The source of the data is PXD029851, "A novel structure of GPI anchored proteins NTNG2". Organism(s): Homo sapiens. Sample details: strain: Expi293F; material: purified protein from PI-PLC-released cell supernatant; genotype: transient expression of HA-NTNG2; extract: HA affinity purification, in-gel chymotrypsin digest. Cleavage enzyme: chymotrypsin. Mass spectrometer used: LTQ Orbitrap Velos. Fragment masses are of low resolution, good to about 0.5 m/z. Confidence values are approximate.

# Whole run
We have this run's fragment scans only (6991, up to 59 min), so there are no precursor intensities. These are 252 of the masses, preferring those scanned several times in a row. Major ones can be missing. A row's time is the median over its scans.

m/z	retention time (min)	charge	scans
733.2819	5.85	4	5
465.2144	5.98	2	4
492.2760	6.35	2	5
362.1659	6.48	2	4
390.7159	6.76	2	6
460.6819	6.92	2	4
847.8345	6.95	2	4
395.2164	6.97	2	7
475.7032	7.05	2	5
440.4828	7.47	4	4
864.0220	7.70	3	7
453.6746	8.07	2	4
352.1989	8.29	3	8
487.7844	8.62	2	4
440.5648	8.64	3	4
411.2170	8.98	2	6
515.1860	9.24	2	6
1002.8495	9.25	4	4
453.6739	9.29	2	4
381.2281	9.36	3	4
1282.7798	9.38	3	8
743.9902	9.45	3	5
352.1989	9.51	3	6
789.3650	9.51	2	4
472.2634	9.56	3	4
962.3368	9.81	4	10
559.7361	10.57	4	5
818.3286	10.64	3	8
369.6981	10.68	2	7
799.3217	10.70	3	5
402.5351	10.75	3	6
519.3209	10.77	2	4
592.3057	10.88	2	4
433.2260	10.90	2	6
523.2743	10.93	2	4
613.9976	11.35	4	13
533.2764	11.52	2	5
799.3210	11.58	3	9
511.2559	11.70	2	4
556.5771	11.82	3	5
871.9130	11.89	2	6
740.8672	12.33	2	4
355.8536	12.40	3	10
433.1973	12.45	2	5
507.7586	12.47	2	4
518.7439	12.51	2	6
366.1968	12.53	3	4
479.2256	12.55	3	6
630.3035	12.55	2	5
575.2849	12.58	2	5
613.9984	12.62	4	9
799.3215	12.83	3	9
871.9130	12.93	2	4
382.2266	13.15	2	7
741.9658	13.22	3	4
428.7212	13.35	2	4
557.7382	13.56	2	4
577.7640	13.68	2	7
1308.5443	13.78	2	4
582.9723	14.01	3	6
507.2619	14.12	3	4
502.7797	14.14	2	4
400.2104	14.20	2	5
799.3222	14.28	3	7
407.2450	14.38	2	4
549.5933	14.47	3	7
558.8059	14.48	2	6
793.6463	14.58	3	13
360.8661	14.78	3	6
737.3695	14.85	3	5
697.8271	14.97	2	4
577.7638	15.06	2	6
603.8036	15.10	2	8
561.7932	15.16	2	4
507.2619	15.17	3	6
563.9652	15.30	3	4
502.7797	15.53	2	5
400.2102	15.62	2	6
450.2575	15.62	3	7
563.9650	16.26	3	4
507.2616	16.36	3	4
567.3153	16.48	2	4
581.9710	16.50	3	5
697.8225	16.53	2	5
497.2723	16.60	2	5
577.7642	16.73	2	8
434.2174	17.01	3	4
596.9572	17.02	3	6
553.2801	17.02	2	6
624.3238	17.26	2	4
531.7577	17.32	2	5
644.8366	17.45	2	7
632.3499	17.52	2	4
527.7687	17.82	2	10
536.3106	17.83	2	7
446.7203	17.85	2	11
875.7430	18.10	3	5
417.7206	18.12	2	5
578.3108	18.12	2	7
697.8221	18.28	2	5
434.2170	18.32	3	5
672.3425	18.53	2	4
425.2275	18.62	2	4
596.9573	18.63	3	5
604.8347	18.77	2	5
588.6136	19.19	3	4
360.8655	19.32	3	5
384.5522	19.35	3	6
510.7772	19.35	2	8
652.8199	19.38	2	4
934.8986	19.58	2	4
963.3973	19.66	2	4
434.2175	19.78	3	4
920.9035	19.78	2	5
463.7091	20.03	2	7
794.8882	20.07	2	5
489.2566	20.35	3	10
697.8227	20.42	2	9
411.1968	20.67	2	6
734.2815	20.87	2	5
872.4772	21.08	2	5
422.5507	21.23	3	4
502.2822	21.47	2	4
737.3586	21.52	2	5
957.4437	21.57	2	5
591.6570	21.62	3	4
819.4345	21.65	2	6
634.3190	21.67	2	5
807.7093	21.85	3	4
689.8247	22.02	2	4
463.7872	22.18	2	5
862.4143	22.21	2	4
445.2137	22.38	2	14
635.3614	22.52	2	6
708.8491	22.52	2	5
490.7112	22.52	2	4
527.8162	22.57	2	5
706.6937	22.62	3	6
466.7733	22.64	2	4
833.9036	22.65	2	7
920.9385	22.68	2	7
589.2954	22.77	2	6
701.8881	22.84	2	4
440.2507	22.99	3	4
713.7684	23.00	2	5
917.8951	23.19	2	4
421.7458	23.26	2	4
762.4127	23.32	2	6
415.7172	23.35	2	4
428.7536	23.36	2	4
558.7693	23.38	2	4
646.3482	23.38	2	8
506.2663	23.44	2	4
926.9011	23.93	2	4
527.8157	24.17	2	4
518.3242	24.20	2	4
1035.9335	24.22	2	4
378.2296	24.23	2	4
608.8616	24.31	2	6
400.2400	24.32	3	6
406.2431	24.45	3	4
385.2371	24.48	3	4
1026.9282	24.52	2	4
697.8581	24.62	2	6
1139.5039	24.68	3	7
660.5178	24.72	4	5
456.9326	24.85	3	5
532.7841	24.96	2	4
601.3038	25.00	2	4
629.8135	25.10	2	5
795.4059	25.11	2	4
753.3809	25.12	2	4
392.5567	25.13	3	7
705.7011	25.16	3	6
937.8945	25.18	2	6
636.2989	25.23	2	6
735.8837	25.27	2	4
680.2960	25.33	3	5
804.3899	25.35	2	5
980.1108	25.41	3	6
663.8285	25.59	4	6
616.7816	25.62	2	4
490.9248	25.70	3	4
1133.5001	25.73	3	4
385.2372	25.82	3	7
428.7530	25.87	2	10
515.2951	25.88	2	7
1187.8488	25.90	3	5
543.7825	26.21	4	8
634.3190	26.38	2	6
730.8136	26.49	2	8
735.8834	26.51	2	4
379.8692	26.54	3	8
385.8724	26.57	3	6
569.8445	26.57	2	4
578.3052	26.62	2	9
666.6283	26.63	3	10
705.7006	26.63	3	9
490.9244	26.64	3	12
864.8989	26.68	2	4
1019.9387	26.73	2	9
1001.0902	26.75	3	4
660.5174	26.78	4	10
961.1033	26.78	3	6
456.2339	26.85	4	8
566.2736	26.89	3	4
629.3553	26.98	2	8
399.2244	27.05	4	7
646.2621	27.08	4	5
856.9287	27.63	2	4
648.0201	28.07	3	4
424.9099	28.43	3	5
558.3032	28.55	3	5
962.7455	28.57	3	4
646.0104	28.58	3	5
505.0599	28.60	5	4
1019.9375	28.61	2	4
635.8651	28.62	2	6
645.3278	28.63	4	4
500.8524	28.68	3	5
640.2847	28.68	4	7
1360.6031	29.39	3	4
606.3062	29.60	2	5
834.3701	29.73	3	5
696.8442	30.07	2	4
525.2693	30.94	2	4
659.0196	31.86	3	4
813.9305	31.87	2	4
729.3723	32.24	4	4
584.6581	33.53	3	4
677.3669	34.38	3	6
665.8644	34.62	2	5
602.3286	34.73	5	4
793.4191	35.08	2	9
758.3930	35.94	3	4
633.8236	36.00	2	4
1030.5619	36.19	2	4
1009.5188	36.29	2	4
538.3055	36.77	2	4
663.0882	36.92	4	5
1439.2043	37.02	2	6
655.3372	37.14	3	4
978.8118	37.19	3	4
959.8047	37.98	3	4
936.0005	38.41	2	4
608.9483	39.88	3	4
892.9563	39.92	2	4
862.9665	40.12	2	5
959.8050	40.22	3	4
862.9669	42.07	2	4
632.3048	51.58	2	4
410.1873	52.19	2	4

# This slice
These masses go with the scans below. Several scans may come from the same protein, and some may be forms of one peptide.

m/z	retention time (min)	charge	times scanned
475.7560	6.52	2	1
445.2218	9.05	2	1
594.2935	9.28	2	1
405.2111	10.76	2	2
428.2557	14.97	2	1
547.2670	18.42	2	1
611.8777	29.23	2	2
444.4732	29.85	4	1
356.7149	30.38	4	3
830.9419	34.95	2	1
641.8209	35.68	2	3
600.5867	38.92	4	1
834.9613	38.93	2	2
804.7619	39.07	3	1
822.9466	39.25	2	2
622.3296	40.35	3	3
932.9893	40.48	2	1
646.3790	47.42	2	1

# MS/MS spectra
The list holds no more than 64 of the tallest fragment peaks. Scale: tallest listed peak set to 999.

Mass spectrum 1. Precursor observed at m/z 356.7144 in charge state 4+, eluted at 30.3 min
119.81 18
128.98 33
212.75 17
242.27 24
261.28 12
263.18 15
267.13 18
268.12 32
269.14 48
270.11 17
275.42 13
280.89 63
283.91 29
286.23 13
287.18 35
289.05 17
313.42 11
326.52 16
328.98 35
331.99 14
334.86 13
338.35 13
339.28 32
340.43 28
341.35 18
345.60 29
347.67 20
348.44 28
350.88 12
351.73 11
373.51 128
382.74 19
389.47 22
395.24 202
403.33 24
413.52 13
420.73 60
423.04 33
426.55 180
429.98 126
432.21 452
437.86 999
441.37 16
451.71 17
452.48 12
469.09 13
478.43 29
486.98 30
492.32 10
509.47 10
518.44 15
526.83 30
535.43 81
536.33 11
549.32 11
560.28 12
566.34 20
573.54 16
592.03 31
Fragment assignments: {"y6++": 373.51, "y7++ +L": 429.98, "y8++ +N": 486.98, "y9++ +P": 535.43, "y10++ +L": 592.03, "y10+++": 395.24, "y11+++ +K": 437.86, "b2 +IK": 242.27, "b5 +LPN": 566.34}
Best match: IKLPNLGKHEKF (prob. 99%)
From: Creatine kinase B-type (CKB, P12277)

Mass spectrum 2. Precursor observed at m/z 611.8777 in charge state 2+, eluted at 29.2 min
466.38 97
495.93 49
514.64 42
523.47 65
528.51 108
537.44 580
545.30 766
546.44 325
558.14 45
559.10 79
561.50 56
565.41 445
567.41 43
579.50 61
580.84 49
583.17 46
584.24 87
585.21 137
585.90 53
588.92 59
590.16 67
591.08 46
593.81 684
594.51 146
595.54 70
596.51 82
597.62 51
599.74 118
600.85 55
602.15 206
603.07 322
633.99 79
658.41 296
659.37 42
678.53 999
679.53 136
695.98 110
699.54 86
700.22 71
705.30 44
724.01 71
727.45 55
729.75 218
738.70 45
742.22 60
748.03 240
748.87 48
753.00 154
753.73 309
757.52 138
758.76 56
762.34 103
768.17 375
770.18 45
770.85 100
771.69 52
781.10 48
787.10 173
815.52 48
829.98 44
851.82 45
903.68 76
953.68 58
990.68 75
Fragment assignments: {"y5": 545.30, "y6 +L": 658.41, "y7 +V": 757.52, "y9 +PV": 953.68, "b4": 466.38, "b5 +V": 565.41, "b6 +L": 678.53, "b8 +PQ": 903.68, "b9 +S": 990.68, "precursor-H2O++": 603.07, "y5 iso1": 546.44, "y6 iso1": 659.37, "b6 iso1": 679.53}
Best match: RLPVVLPQSTL (prob. 99%)
From: Serine protease 23 (PRSS23, O95084)

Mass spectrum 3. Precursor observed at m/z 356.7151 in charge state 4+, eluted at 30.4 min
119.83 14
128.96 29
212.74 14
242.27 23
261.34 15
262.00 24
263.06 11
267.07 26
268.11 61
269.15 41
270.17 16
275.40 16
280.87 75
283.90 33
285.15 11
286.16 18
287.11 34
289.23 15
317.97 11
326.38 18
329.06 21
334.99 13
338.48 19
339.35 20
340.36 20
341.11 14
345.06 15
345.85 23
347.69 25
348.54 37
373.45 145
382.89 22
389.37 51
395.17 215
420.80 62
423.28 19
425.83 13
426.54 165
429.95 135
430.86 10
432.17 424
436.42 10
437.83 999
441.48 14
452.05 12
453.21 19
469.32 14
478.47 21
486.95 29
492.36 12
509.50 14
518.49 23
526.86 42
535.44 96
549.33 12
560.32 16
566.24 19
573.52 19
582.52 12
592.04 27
Same precursor as scan 1 and at about the same time. Recurring here: that scan's b2, y6++, y7++, y8++, y9++, y10++, y10+++ and y11+++.
Fragment assignments: {"y6++": 373.45, "y7++ +L": 429.95, "y8++ +N": 486.95, "y9++ +P": 535.44, "y10++ +L": 592.04, "y10+++": 395.17, "y11+++ +K": 437.83, "b2 +IK": 242.27}
Best match: IKLPNLGKHEKF (prob. 99%)
From: Creatine kinase B-type (CKB, P12277)

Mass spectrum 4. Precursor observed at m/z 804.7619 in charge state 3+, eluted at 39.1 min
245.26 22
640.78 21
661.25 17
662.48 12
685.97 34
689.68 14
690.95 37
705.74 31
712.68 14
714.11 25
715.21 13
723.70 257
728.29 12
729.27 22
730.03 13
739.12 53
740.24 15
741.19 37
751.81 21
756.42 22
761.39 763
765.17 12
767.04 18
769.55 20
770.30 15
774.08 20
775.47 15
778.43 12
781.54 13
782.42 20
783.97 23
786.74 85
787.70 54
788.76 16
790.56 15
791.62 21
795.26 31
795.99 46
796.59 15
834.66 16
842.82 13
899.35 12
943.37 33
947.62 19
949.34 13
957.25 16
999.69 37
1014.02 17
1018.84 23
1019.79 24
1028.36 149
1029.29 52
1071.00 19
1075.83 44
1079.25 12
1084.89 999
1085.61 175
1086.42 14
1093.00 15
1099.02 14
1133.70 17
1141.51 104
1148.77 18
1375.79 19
Fragment assignments: {"y2 +IL": 245.26, "y14++": 786.74, "b14++": 640.78, "b15++ +E": 705.74, "b16++ +A": 741.19, "b20++": 999.69, "b21++ +G": 1028.36, "b22++ +I": 1084.89}
Best match: IAAPSGSAADKVVIEAC[Carbamidomethyl]DELGIIL (prob. 90%)
From: Bifunctional purine biosynthesis protein ATIC (ATIC, P31939)

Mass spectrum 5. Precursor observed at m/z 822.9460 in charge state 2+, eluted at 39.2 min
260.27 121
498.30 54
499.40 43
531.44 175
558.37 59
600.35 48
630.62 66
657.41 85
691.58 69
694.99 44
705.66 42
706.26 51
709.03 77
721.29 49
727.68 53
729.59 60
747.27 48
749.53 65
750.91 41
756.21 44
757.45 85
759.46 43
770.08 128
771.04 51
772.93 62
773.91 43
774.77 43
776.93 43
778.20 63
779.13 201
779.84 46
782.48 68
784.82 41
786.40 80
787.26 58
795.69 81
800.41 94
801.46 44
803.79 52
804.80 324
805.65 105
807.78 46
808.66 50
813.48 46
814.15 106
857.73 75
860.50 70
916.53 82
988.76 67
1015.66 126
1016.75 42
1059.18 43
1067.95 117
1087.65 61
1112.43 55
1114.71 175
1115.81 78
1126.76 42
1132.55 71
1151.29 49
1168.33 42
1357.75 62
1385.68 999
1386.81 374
Fragment assignments: {"y2 +KL": 260.27, "y5 +DGV": 531.44, "y6 +V": 630.62, "y7 +V": 729.59, "y8 +M": 860.50, "y9 +Q": 988.76, "y10 +V": 1087.65, "b5": 558.37, "b6 +V": 657.41, "b8 +QM": 916.53, "b9 +V": 1015.66, "b10 +V": 1114.71, "b13 +DGV": 1385.68, "a13": 1357.75, "a7 or b14++": 757.45, "precursor-H2O++": 814.15, "b9 iso1": 1016.75, "b10 iso1": 1115.81, "b13 iso1": 1386.81}
Best match: SEVELVQMVVDGVKL (prob. 99%)
From: Creatine kinase B-type (CKB, P12277)

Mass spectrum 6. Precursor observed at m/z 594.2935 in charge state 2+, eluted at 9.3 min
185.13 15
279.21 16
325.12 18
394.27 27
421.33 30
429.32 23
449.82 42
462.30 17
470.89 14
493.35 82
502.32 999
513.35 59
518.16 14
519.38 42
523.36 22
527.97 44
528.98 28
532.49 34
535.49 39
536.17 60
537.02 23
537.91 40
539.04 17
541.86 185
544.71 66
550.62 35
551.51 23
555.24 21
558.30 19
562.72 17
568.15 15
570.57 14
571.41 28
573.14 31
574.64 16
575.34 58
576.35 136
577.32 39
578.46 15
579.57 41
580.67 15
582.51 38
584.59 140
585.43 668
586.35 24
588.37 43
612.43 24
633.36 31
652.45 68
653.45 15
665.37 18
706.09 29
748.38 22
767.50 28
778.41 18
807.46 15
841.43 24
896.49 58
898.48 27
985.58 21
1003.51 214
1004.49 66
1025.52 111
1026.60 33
Fragment assignments: {"y5": 536.17, "y9": 1003.51, "y9++": 502.32, "y10++ +A": 537.91, "b5": 523.36, "b6 +E": 652.45, "b7 +D": 767.50, "b8 +E": 896.49, "b9 +E": 1025.52, "b10++ +G": 541.86, "y9-H2O++": 493.35, "precursor-H2O++": 585.43, "y5 iso1": 537.02, "b6 iso1": 653.45, "y9 iso1": 1004.49, "b9 iso1": 1026.60}
Best match: LAPKIEDEEGS (prob. 99%)
From: Proliferating cell nuclear antigen (PCNA, P12004)

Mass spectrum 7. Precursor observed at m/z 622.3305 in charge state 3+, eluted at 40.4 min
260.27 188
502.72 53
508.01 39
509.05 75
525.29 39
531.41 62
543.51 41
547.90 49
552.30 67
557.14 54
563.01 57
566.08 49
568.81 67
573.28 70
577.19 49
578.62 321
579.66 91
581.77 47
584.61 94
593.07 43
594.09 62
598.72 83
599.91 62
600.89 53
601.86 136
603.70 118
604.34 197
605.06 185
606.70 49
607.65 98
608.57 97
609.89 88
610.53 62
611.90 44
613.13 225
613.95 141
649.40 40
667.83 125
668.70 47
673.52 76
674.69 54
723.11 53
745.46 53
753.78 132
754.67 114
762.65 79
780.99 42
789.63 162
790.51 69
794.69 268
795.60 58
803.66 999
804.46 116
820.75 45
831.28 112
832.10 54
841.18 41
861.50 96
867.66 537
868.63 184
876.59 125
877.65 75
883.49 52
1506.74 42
Fragment assignments: {"y2 +KL": 260.27, "y5 +DGV": 531.41, "y8 +M[Oxidation]VV": 876.59, "y9++ +Q": 502.72, "y10++ +V": 552.30, "y12++ +EL": 673.52, "y13++ +V": 723.11, "y15++ +SE": 831.28, "b6": 649.40, "b8 +LV": 861.50, "b10++ +QM[Oxidation]": 568.81, "b12++ +VV": 667.83, "b14 +DG": 1506.74, "b14++": 753.78, "b15++ +V": 803.66, "b16++ +K": 867.66, "y10-H2O++": 543.51, "b15-H2O++": 794.69, "y8 iso1": 877.65}
Best match: GFSEVELVQM[Oxidation]VVDGVKL (prob. 99%)
From: Creatine kinase B-type (CKB, P12277)

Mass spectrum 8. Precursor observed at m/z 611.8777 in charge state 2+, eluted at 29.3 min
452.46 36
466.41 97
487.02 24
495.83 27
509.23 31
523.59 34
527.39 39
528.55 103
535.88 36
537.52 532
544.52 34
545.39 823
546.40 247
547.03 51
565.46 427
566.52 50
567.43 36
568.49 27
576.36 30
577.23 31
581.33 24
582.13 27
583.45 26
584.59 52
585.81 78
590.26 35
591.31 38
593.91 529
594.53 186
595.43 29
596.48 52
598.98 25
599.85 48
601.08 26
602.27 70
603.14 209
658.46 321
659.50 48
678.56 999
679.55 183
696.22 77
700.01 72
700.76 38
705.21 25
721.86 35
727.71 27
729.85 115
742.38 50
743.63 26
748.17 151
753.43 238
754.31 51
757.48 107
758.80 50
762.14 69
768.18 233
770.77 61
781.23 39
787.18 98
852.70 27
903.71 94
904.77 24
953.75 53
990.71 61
The same precursor as scan 2 and at about the same time. Recurring here: scan 2's b4, b5, b6, b8, b9, y5, y6 and y7.
Fragment assignments: {"y5": 545.39, "y6 +L": 658.46, "y7 +V": 757.48, "b4": 466.41, "b5 +V": 565.46, "b6 +L": 678.56, "b8 +PQ": 903.71, "b9 +S": 990.71, "y5-H2O": 527.39, "precursor-H2O++": 603.14, "y5 iso1": 546.40, "b5 iso1": 566.52, "y6 iso1": 659.50, "b6 iso1": 679.55, "b8 iso1": 904.77}
Best match: RLPVVLPQSTL (prob. 99%)
From: Serine protease 23 (PRSS23, O95084)

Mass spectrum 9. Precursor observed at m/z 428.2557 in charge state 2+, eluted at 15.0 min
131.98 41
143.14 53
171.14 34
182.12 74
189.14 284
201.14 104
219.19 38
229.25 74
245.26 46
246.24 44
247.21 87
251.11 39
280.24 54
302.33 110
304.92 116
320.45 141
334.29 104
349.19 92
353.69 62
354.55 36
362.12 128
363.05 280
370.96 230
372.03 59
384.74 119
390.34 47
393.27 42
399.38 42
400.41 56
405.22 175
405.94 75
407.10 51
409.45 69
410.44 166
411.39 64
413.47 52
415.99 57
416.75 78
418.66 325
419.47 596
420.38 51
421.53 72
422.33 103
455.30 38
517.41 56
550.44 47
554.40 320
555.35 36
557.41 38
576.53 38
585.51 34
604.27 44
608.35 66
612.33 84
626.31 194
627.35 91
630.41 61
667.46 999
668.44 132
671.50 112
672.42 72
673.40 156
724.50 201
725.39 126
Fragment assignments: {"y2 +GL": 189.14, "y3 +I": 302.33, "y5 +RV": 557.41, "y6 +N": 671.50, "y7++ +P": 384.74, "b4": 455.30, "b5 +V": 554.40, "b6 +I": 667.46, "b6++": 334.29, "b7 +G": 724.50, "y2-H2O": 171.14, "precursor-H2O++": 419.47, "b5 iso1": 555.35, "b6 iso1": 668.44}
Best match: SPNRVIGL (prob. 98%)
From: Eukaryotic translation initiation factor 3 subunit F (EIF3F, O00303)

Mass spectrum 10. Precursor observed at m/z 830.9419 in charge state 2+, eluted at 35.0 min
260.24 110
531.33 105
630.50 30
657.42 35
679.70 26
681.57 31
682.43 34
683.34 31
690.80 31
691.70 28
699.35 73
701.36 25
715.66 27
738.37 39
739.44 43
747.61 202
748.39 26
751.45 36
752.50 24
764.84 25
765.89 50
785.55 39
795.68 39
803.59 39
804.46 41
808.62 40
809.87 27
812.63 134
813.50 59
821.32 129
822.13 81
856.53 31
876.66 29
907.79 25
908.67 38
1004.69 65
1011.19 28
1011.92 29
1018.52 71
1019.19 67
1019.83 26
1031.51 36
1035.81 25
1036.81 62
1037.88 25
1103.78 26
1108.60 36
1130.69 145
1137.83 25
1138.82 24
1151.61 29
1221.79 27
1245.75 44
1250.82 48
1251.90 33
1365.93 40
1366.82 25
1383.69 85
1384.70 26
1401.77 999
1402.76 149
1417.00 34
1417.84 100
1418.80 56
Relative to scan 5, this peptide measures about 15.99 Da heavier. Shared peaks include that scan's b6, y2, y5 and y6. Shifted by that mass: that scan's b9 to 1031.51, b10 to 1130.69, b13 to 1401.77, y8 to 876.66, y9 to 1004.69.
Fragment assignments: {"y2 +KL": 260.24, "y5 +DGV": 531.33, "y6 +V": 630.50, "y8 +M[Oxidation]V": 876.66, "y9 +Q": 1004.69, "y10 +V": 1103.78, "b6": 657.42, "b7 +Q": 785.55, "b9 +M[Oxidation]V": 1031.51, "b10 +V": 1130.69, "b11 +D": 1245.75, "b13 +GV": 1401.77, "b13-H2O": 1383.69, "b13 iso1": 1402.76}
Best match: SEVELVQM[Oxidation]VVDGVKL (prob. 99%)
From: Creatine kinase B-type (CKB, P12277)

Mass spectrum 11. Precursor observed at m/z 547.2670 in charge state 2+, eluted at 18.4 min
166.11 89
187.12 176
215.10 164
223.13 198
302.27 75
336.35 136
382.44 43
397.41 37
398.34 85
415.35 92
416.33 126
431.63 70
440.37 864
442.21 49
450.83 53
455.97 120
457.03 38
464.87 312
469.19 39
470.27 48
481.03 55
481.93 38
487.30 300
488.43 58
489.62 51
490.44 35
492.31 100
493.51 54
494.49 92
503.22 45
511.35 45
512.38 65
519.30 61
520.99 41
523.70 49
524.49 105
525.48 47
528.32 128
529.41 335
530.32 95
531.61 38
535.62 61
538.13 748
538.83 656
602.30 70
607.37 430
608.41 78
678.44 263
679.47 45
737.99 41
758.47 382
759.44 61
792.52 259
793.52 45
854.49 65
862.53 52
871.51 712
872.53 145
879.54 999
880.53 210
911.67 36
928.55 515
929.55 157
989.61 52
Fragment assignments: {"y1 +F": 166.11, "y2 +G": 223.13, "y3 +L": 336.35, "y4 +R": 492.31, "y5 +D": 607.37, "y6 +A": 678.44, "y7 +N": 792.52, "y8 +S": 879.54, "y8++": 440.37, "b2 +DV": 215.10, "b3 +S": 302.27, "b4 +N": 416.33, "b5 +A": 487.30, "b6 +D": 602.30, "b7 +R": 758.47, "b8 +L": 871.51, "b9 +G": 928.55, "b9++": 464.87, "y8-NH3": 862.53, "b4-H2O": 398.34, "b5-H2O": 469.19, "b5-NH3": 470.27, "b8-NH3": 854.49, "a2": 187.12, "precursor-H2O++": 538.13, "b5 iso1": 488.43, "y5 iso1": 608.41, "y6 iso1": 679.47, "b7 iso1": 759.44, "y7 iso1": 793.52, "b8 iso1": 872.53, "y8 iso1": 880.53, "b9 iso1": 929.55}
Best match: DVSNADRLGF (prob. 99%)
From: Creatine kinase B-type (CKB, P12277)

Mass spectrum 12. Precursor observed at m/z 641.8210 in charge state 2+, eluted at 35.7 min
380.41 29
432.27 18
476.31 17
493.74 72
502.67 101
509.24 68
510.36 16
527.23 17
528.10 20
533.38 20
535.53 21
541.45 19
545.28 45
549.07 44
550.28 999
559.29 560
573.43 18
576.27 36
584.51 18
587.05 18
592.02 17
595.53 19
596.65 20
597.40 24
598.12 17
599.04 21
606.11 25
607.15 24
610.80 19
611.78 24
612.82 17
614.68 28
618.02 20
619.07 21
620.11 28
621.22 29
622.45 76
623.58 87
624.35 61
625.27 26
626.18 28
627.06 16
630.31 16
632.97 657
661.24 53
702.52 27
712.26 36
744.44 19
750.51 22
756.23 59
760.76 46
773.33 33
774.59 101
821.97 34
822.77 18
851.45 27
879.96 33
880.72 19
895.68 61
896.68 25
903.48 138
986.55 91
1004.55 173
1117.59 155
Fragment assignments: {"y3 +TLF": 380.41, "y4 +E": 509.24, "y5 +I": 622.45, "y6 +Q": 750.51, "y7 +T": 851.45, "b5": 533.38, "b6 +Q": 661.24, "b7 +I": 774.59, "b8 +E": 903.48, "b9 +T": 1004.55, "b10 +L": 1117.59, "b9-H2O": 986.55, "precursor-H2O++": 632.97, "y4 iso1": 510.36}
Best match: C[Carbamidomethyl]TGLTQIETLF (prob. 99%)
From: Creatine kinase B-type (CKB, P12277)

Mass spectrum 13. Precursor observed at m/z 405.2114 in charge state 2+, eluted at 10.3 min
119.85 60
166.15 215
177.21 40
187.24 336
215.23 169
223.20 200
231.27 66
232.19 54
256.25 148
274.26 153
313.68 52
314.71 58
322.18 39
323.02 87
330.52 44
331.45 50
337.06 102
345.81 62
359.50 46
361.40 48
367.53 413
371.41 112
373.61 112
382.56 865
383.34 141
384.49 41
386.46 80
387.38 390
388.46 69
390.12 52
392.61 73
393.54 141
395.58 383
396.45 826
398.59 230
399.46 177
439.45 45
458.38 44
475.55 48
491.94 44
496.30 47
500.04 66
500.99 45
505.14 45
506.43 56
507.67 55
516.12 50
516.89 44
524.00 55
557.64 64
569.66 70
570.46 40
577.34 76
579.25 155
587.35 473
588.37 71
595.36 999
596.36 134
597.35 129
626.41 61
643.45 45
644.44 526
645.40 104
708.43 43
Fragment assignments: {"y1 +F": 166.15, "y2 +G": 223.20, "y5 +RSE": 595.36, "y6 +L": 708.43, "b2 +TL": 215.23, "b3 +R": 371.41, "b4 +S": 458.38, "b5 +E": 587.35, "b6 +G": 644.44, "y5-H2O": 577.34, "b6-H2O": 626.41, "a2": 187.24, "precursor-H2O++": 396.45, "b5 iso1": 588.37, "y5 iso1": 596.36, "b6 iso1": 645.40}
Best match: TLRSEGF (prob. 99%)
From: Proliferating cell nuclear antigen (PCNA, P12004)

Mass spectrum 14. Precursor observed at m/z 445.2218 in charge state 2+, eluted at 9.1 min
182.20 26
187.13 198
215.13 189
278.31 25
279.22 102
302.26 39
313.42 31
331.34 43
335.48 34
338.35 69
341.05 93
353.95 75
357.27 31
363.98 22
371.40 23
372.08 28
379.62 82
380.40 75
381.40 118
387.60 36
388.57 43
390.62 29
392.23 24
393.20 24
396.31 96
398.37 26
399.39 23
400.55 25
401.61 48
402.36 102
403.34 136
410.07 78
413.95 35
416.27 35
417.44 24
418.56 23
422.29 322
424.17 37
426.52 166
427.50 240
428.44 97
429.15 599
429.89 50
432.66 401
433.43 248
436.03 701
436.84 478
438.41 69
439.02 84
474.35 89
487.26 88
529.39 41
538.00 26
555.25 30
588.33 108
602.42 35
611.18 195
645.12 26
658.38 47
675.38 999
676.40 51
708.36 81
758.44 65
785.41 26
Relative to scan 11, the neutral mass is about 204.09 Da lighter. Shared peaks include that scan's b2, b3, b4, b5, b6 and b7. Shifted by that mass: that scan's y5 to 403.34 (y3 here), y6 to 474.35 (y4 here), y7 to 588.33 (y5 here), y8 to 675.38 (y6 here).
Fragment assignments: {"y3 +DRL": 403.34, "y4 +A": 474.35, "y5 +N": 588.33, "y6 +S": 675.38, "b2 +DV": 215.13, "b3 +S": 302.26, "b4 +N": 416.27, "b5 +A": 487.26, "b6 +D": 602.42, "b7 +R": 758.44, "y6-NH3": 658.38, "a2": 187.13, "precursor-H2O++": 436.03, "y6 iso1": 676.40}
Best match: DVSNADRL (prob. 98%)
From: Creatine kinase B-type (CKB, P12277) (or a close relative)

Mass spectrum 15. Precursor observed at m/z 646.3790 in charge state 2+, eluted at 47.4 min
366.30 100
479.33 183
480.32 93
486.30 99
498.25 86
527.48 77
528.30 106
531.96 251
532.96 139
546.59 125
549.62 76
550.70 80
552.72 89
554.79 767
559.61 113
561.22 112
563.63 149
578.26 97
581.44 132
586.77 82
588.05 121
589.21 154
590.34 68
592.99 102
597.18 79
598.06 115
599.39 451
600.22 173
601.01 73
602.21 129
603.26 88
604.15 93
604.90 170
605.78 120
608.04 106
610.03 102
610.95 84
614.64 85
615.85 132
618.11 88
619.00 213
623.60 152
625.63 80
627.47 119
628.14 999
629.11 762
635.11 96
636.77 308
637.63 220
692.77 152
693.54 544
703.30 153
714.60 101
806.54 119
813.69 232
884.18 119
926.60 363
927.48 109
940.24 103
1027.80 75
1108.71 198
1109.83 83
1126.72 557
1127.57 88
Fragment assignments: {"y3 +TVF": 366.30, "y4 +I": 479.33, "y5 +V": 578.26, "y6 +D": 693.54, "y7 +I": 806.54, "b5": 486.30, "b6 +I": 599.39, "b9 +DVI": 926.60, "b10 +T": 1027.80, "b11 +V": 1126.72, "b6-H2O": 581.44, "b11-H2O": 1108.71, "b6 iso1": 600.22, "b9 iso1": 927.48, "b11-H2O iso1": 1109.83, "b11 iso1": 1127.57}
Best match: TASLLIDVITVF (prob. 99%)
From: Vacuolar protein sorting-associated protein VTA1 homolog (VTA1, Q9NP79)

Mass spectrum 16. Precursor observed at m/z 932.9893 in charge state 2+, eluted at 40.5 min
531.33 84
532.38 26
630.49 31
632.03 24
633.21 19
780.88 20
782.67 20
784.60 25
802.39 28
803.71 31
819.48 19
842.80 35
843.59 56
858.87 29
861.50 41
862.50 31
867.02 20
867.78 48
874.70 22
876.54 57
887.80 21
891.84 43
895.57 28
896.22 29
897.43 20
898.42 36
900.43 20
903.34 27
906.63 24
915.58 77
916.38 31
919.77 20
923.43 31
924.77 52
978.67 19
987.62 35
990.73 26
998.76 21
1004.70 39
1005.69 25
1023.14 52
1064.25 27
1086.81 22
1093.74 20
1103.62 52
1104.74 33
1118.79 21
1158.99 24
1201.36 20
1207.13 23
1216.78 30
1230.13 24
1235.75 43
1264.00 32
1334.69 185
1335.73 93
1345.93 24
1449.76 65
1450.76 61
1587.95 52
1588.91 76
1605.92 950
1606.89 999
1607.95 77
The same neutral mass as scan 7, in a different charge state and at about the same time. The peaks in common include that scan's b8, y5 and y8.
Fragment assignments: {"y5": 531.33, "y6 +V": 630.49, "y8 +M[Oxidation]V": 876.54, "y9 +Q": 1004.70, "y10 +V": 1103.62, "y11 +L": 1216.78, "y12 +E": 1345.93, "b8": 861.50, "b11 +QM[Oxidation]V": 1235.75, "b12 +V": 1334.69, "b13 +D": 1449.76, "b15 +GV": 1605.92, "y9-NH3": 987.62, "y5 iso1": 532.38, "y9 iso1": 1005.69, "y10 iso1": 1104.74, "b12 iso1": 1335.73, "b13 iso1": 1450.76, "b15 iso1": 1606.89}
Best match: GFSEVELVQM[Oxidation]VVDGVKL (prob. 99%)
From: Creatine kinase B-type (CKB, P12277)

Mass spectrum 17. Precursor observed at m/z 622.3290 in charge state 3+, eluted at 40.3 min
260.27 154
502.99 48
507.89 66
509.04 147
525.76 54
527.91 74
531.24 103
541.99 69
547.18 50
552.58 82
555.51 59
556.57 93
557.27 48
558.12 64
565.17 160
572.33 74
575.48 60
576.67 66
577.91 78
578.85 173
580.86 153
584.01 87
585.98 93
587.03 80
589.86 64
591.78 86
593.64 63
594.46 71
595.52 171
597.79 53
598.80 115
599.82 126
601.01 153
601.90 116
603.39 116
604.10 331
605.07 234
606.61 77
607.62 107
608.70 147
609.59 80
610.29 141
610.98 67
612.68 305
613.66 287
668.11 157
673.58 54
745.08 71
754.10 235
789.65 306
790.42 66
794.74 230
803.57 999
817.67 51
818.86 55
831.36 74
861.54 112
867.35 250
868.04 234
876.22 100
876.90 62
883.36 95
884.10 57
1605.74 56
Same neutral mass as scan 16, at another charge and at about the same time. Recurring here: scan 16's b8, b15 and y5.
Fragment assignments: {"y2 +KL": 260.27, "y5 +DGV": 531.24, "y9++": 502.99, "y10++ +V": 552.58, "y11++ +L": 608.70, "y12++ +E": 673.58, "b8": 861.54, "b12++": 668.11, "b14++ +DG": 754.10, "b15 +V": 1605.74, "b15++": 803.57, "b16++ +K": 867.35, "y11-H2O++": 599.82, "b14-H2O++": 745.08}
Best match: GFSEVELVQM[Oxidation]VVDGVKL (prob. 99%)
From: Creatine kinase B-type (CKB, P12277)

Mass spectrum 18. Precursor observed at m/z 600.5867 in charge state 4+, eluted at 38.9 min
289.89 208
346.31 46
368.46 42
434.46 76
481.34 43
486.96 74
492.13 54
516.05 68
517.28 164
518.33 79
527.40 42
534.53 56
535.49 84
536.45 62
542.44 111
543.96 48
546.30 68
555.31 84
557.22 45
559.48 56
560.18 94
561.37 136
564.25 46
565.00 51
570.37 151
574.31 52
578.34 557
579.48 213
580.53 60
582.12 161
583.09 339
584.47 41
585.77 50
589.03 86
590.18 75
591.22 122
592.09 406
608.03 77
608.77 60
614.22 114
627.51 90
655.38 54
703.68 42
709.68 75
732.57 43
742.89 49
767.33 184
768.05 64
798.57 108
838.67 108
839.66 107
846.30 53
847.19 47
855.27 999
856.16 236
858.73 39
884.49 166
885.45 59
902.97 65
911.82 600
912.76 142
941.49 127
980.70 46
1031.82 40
Fragment assignments: {"y4": 481.34, "y5 +P": 578.34, "y14++": 767.33, "y17+++ +PPI": 614.22, "b5": 560.18, "b15++": 798.57, "b16++ +I": 855.27, "b16+++": 570.37, "b17++ +L": 911.82, "y5++ or b3": 289.89, "y5 iso1": 579.48}
Best match: SSDRNPPIDDLIKSGILPILVH (prob. 99%)
From: Importin subunit alpha-3 (KPNA4, O00629)

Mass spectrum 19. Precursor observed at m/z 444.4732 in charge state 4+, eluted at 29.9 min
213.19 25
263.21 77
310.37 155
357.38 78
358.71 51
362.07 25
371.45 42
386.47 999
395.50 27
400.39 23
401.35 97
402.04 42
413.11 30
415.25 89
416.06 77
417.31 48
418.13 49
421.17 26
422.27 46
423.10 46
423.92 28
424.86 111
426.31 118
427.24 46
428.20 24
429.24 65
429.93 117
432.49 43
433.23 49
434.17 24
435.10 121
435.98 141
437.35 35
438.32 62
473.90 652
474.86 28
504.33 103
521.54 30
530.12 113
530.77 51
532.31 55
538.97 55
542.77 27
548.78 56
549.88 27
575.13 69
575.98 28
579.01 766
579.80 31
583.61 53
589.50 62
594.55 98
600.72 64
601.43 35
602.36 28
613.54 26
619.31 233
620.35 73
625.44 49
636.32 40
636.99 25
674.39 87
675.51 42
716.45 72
Fragment assignments: {"y4": 433.23, "y5 +R": 589.50, "y9++": 530.12, "y10++ +P": 579.01, "y10+++": 386.47, "y11+++ +D": 424.86, "b3 +KDL": 357.38, "b4 +F": 504.33, "b5 +D": 619.31, "b6 +P": 716.45, "b5++ or y8-H2O+++": 310.37, "b7++ or y4-H2O": 415.25, "y8++ or y12+++": 473.90, "b5 iso1": 620.35}
Best match: KDLFDPIIEDRHGGY (prob. 99%)
From: Creatine kinase B-type (CKB, P12277)

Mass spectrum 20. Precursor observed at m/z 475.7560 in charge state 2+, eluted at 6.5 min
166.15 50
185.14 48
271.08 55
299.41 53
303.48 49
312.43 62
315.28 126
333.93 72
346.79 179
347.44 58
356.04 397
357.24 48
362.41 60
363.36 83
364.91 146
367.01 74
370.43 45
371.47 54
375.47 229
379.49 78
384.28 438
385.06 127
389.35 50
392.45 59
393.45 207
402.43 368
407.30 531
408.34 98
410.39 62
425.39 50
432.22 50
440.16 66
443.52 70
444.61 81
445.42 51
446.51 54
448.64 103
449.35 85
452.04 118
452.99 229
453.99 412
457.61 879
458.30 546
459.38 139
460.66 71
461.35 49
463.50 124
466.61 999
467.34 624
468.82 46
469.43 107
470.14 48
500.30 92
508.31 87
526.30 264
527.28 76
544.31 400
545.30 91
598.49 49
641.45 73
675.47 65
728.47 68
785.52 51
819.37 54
Fragment assignments: {"y1 +F": 166.15, "y4 +PSG": 407.30, "y5 +T": 508.31, "b3 +RAK": 356.04, "b5 +ST": 544.31, "b6 +P": 641.45, "b7 +S": 728.47, "b7++": 364.91, "b8 +G": 785.52, "b8++": 393.45, "b4-H2O": 425.39, "b5-H2O": 526.30, "precursor-H2O++": 466.61, "b3 iso1": 357.24, "y4 iso1": 408.34, "b5 iso1": 545.30}
Best match: RAKSTPSGF (prob. 99%)
From: Creatine kinase B-type (CKB, P12277)

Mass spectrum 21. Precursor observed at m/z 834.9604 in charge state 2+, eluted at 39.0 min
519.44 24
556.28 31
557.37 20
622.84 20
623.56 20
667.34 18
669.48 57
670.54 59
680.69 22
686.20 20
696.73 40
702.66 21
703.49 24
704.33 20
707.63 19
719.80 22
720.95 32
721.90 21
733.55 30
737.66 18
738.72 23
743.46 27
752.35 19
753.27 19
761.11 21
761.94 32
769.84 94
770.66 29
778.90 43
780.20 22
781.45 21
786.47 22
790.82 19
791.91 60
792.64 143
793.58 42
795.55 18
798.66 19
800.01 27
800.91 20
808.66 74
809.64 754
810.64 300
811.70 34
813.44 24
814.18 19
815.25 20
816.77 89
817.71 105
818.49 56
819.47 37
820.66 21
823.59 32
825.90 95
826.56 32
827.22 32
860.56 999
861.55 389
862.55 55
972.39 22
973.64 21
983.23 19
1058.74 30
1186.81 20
Fragment assignments: {"y4": 519.44, "y7 +PPF": 860.56, "b7": 809.64, "b7-NH3": 792.64, "precursor-H2O++": 825.90, "b7-NH3 iso1": 793.58, "b7 iso1": 810.64, "y7 iso1": 861.55}
Best match: LIQQNVIPPFC[Carbamidomethyl]NLL (prob. 60%)
From: Importin subunit alpha-3 (KPNA4, O00629), if the peptide is right

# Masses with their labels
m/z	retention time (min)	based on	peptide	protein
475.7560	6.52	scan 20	RAKSTPSGF	CKB
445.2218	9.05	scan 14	DVSNADRL	CKB (or a close relative)
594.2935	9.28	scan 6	LAPKIEDEEGS	PCNA
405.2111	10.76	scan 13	TLRSEGF	PCNA
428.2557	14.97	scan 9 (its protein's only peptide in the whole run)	SPNRVIGL	EIF3F (rests on one peptide)
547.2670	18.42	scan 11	DVSNADRLGF	CKB
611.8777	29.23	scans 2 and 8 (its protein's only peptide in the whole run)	RLPVVLPQSTL	PRSS23 (rests on one peptide)
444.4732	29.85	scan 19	KDLFDPIIEDRHGGY	CKB
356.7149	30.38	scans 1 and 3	IKLPNLGKHEKF	CKB
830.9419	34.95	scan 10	SEVELVQM[Oxidation]VVDGVKL	CKB
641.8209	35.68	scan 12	C[Carbamidomethyl]TGLTQIETLF	CKB
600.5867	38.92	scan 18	SSDRNPPIDDLIKSGILPILVH	KPNA4
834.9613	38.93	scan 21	LIQQNVIPPFC[Carbamidomethyl]NLL (uncertain)	KPNA4, if the peptide is right
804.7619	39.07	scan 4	IAAPSGSAADKVVIEAC[Carbamidomethyl]DELGIIL	ATIC
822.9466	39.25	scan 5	SEVELVQMVVDGVKL	CKB
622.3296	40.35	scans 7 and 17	GFSEVELVQM[Oxidation]VVDGVKL	CKB
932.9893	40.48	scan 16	GFSEVELVQM[Oxidation]VVDGVKL	CKB
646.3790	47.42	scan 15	TASLLIDVITVF	VTA1

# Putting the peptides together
- Scans 1, 3, 5, 7, 10, 11, 12, 14, 16, 17, 19 and 20: 8 peptides of Creatine kinase B-type (CKB, P12277). These scans cover residues 43-51, 86-100, 254-264, 297-308 and 335-359 of its 381 residues. 1 of the peptides could also come from a close relative.
- Scans 6 and 13: 2 peptides of Proliferating cell nuclear antigen (PCNA, P12004). These scans cover residues 51-57 and 251-261 of its 261 residues.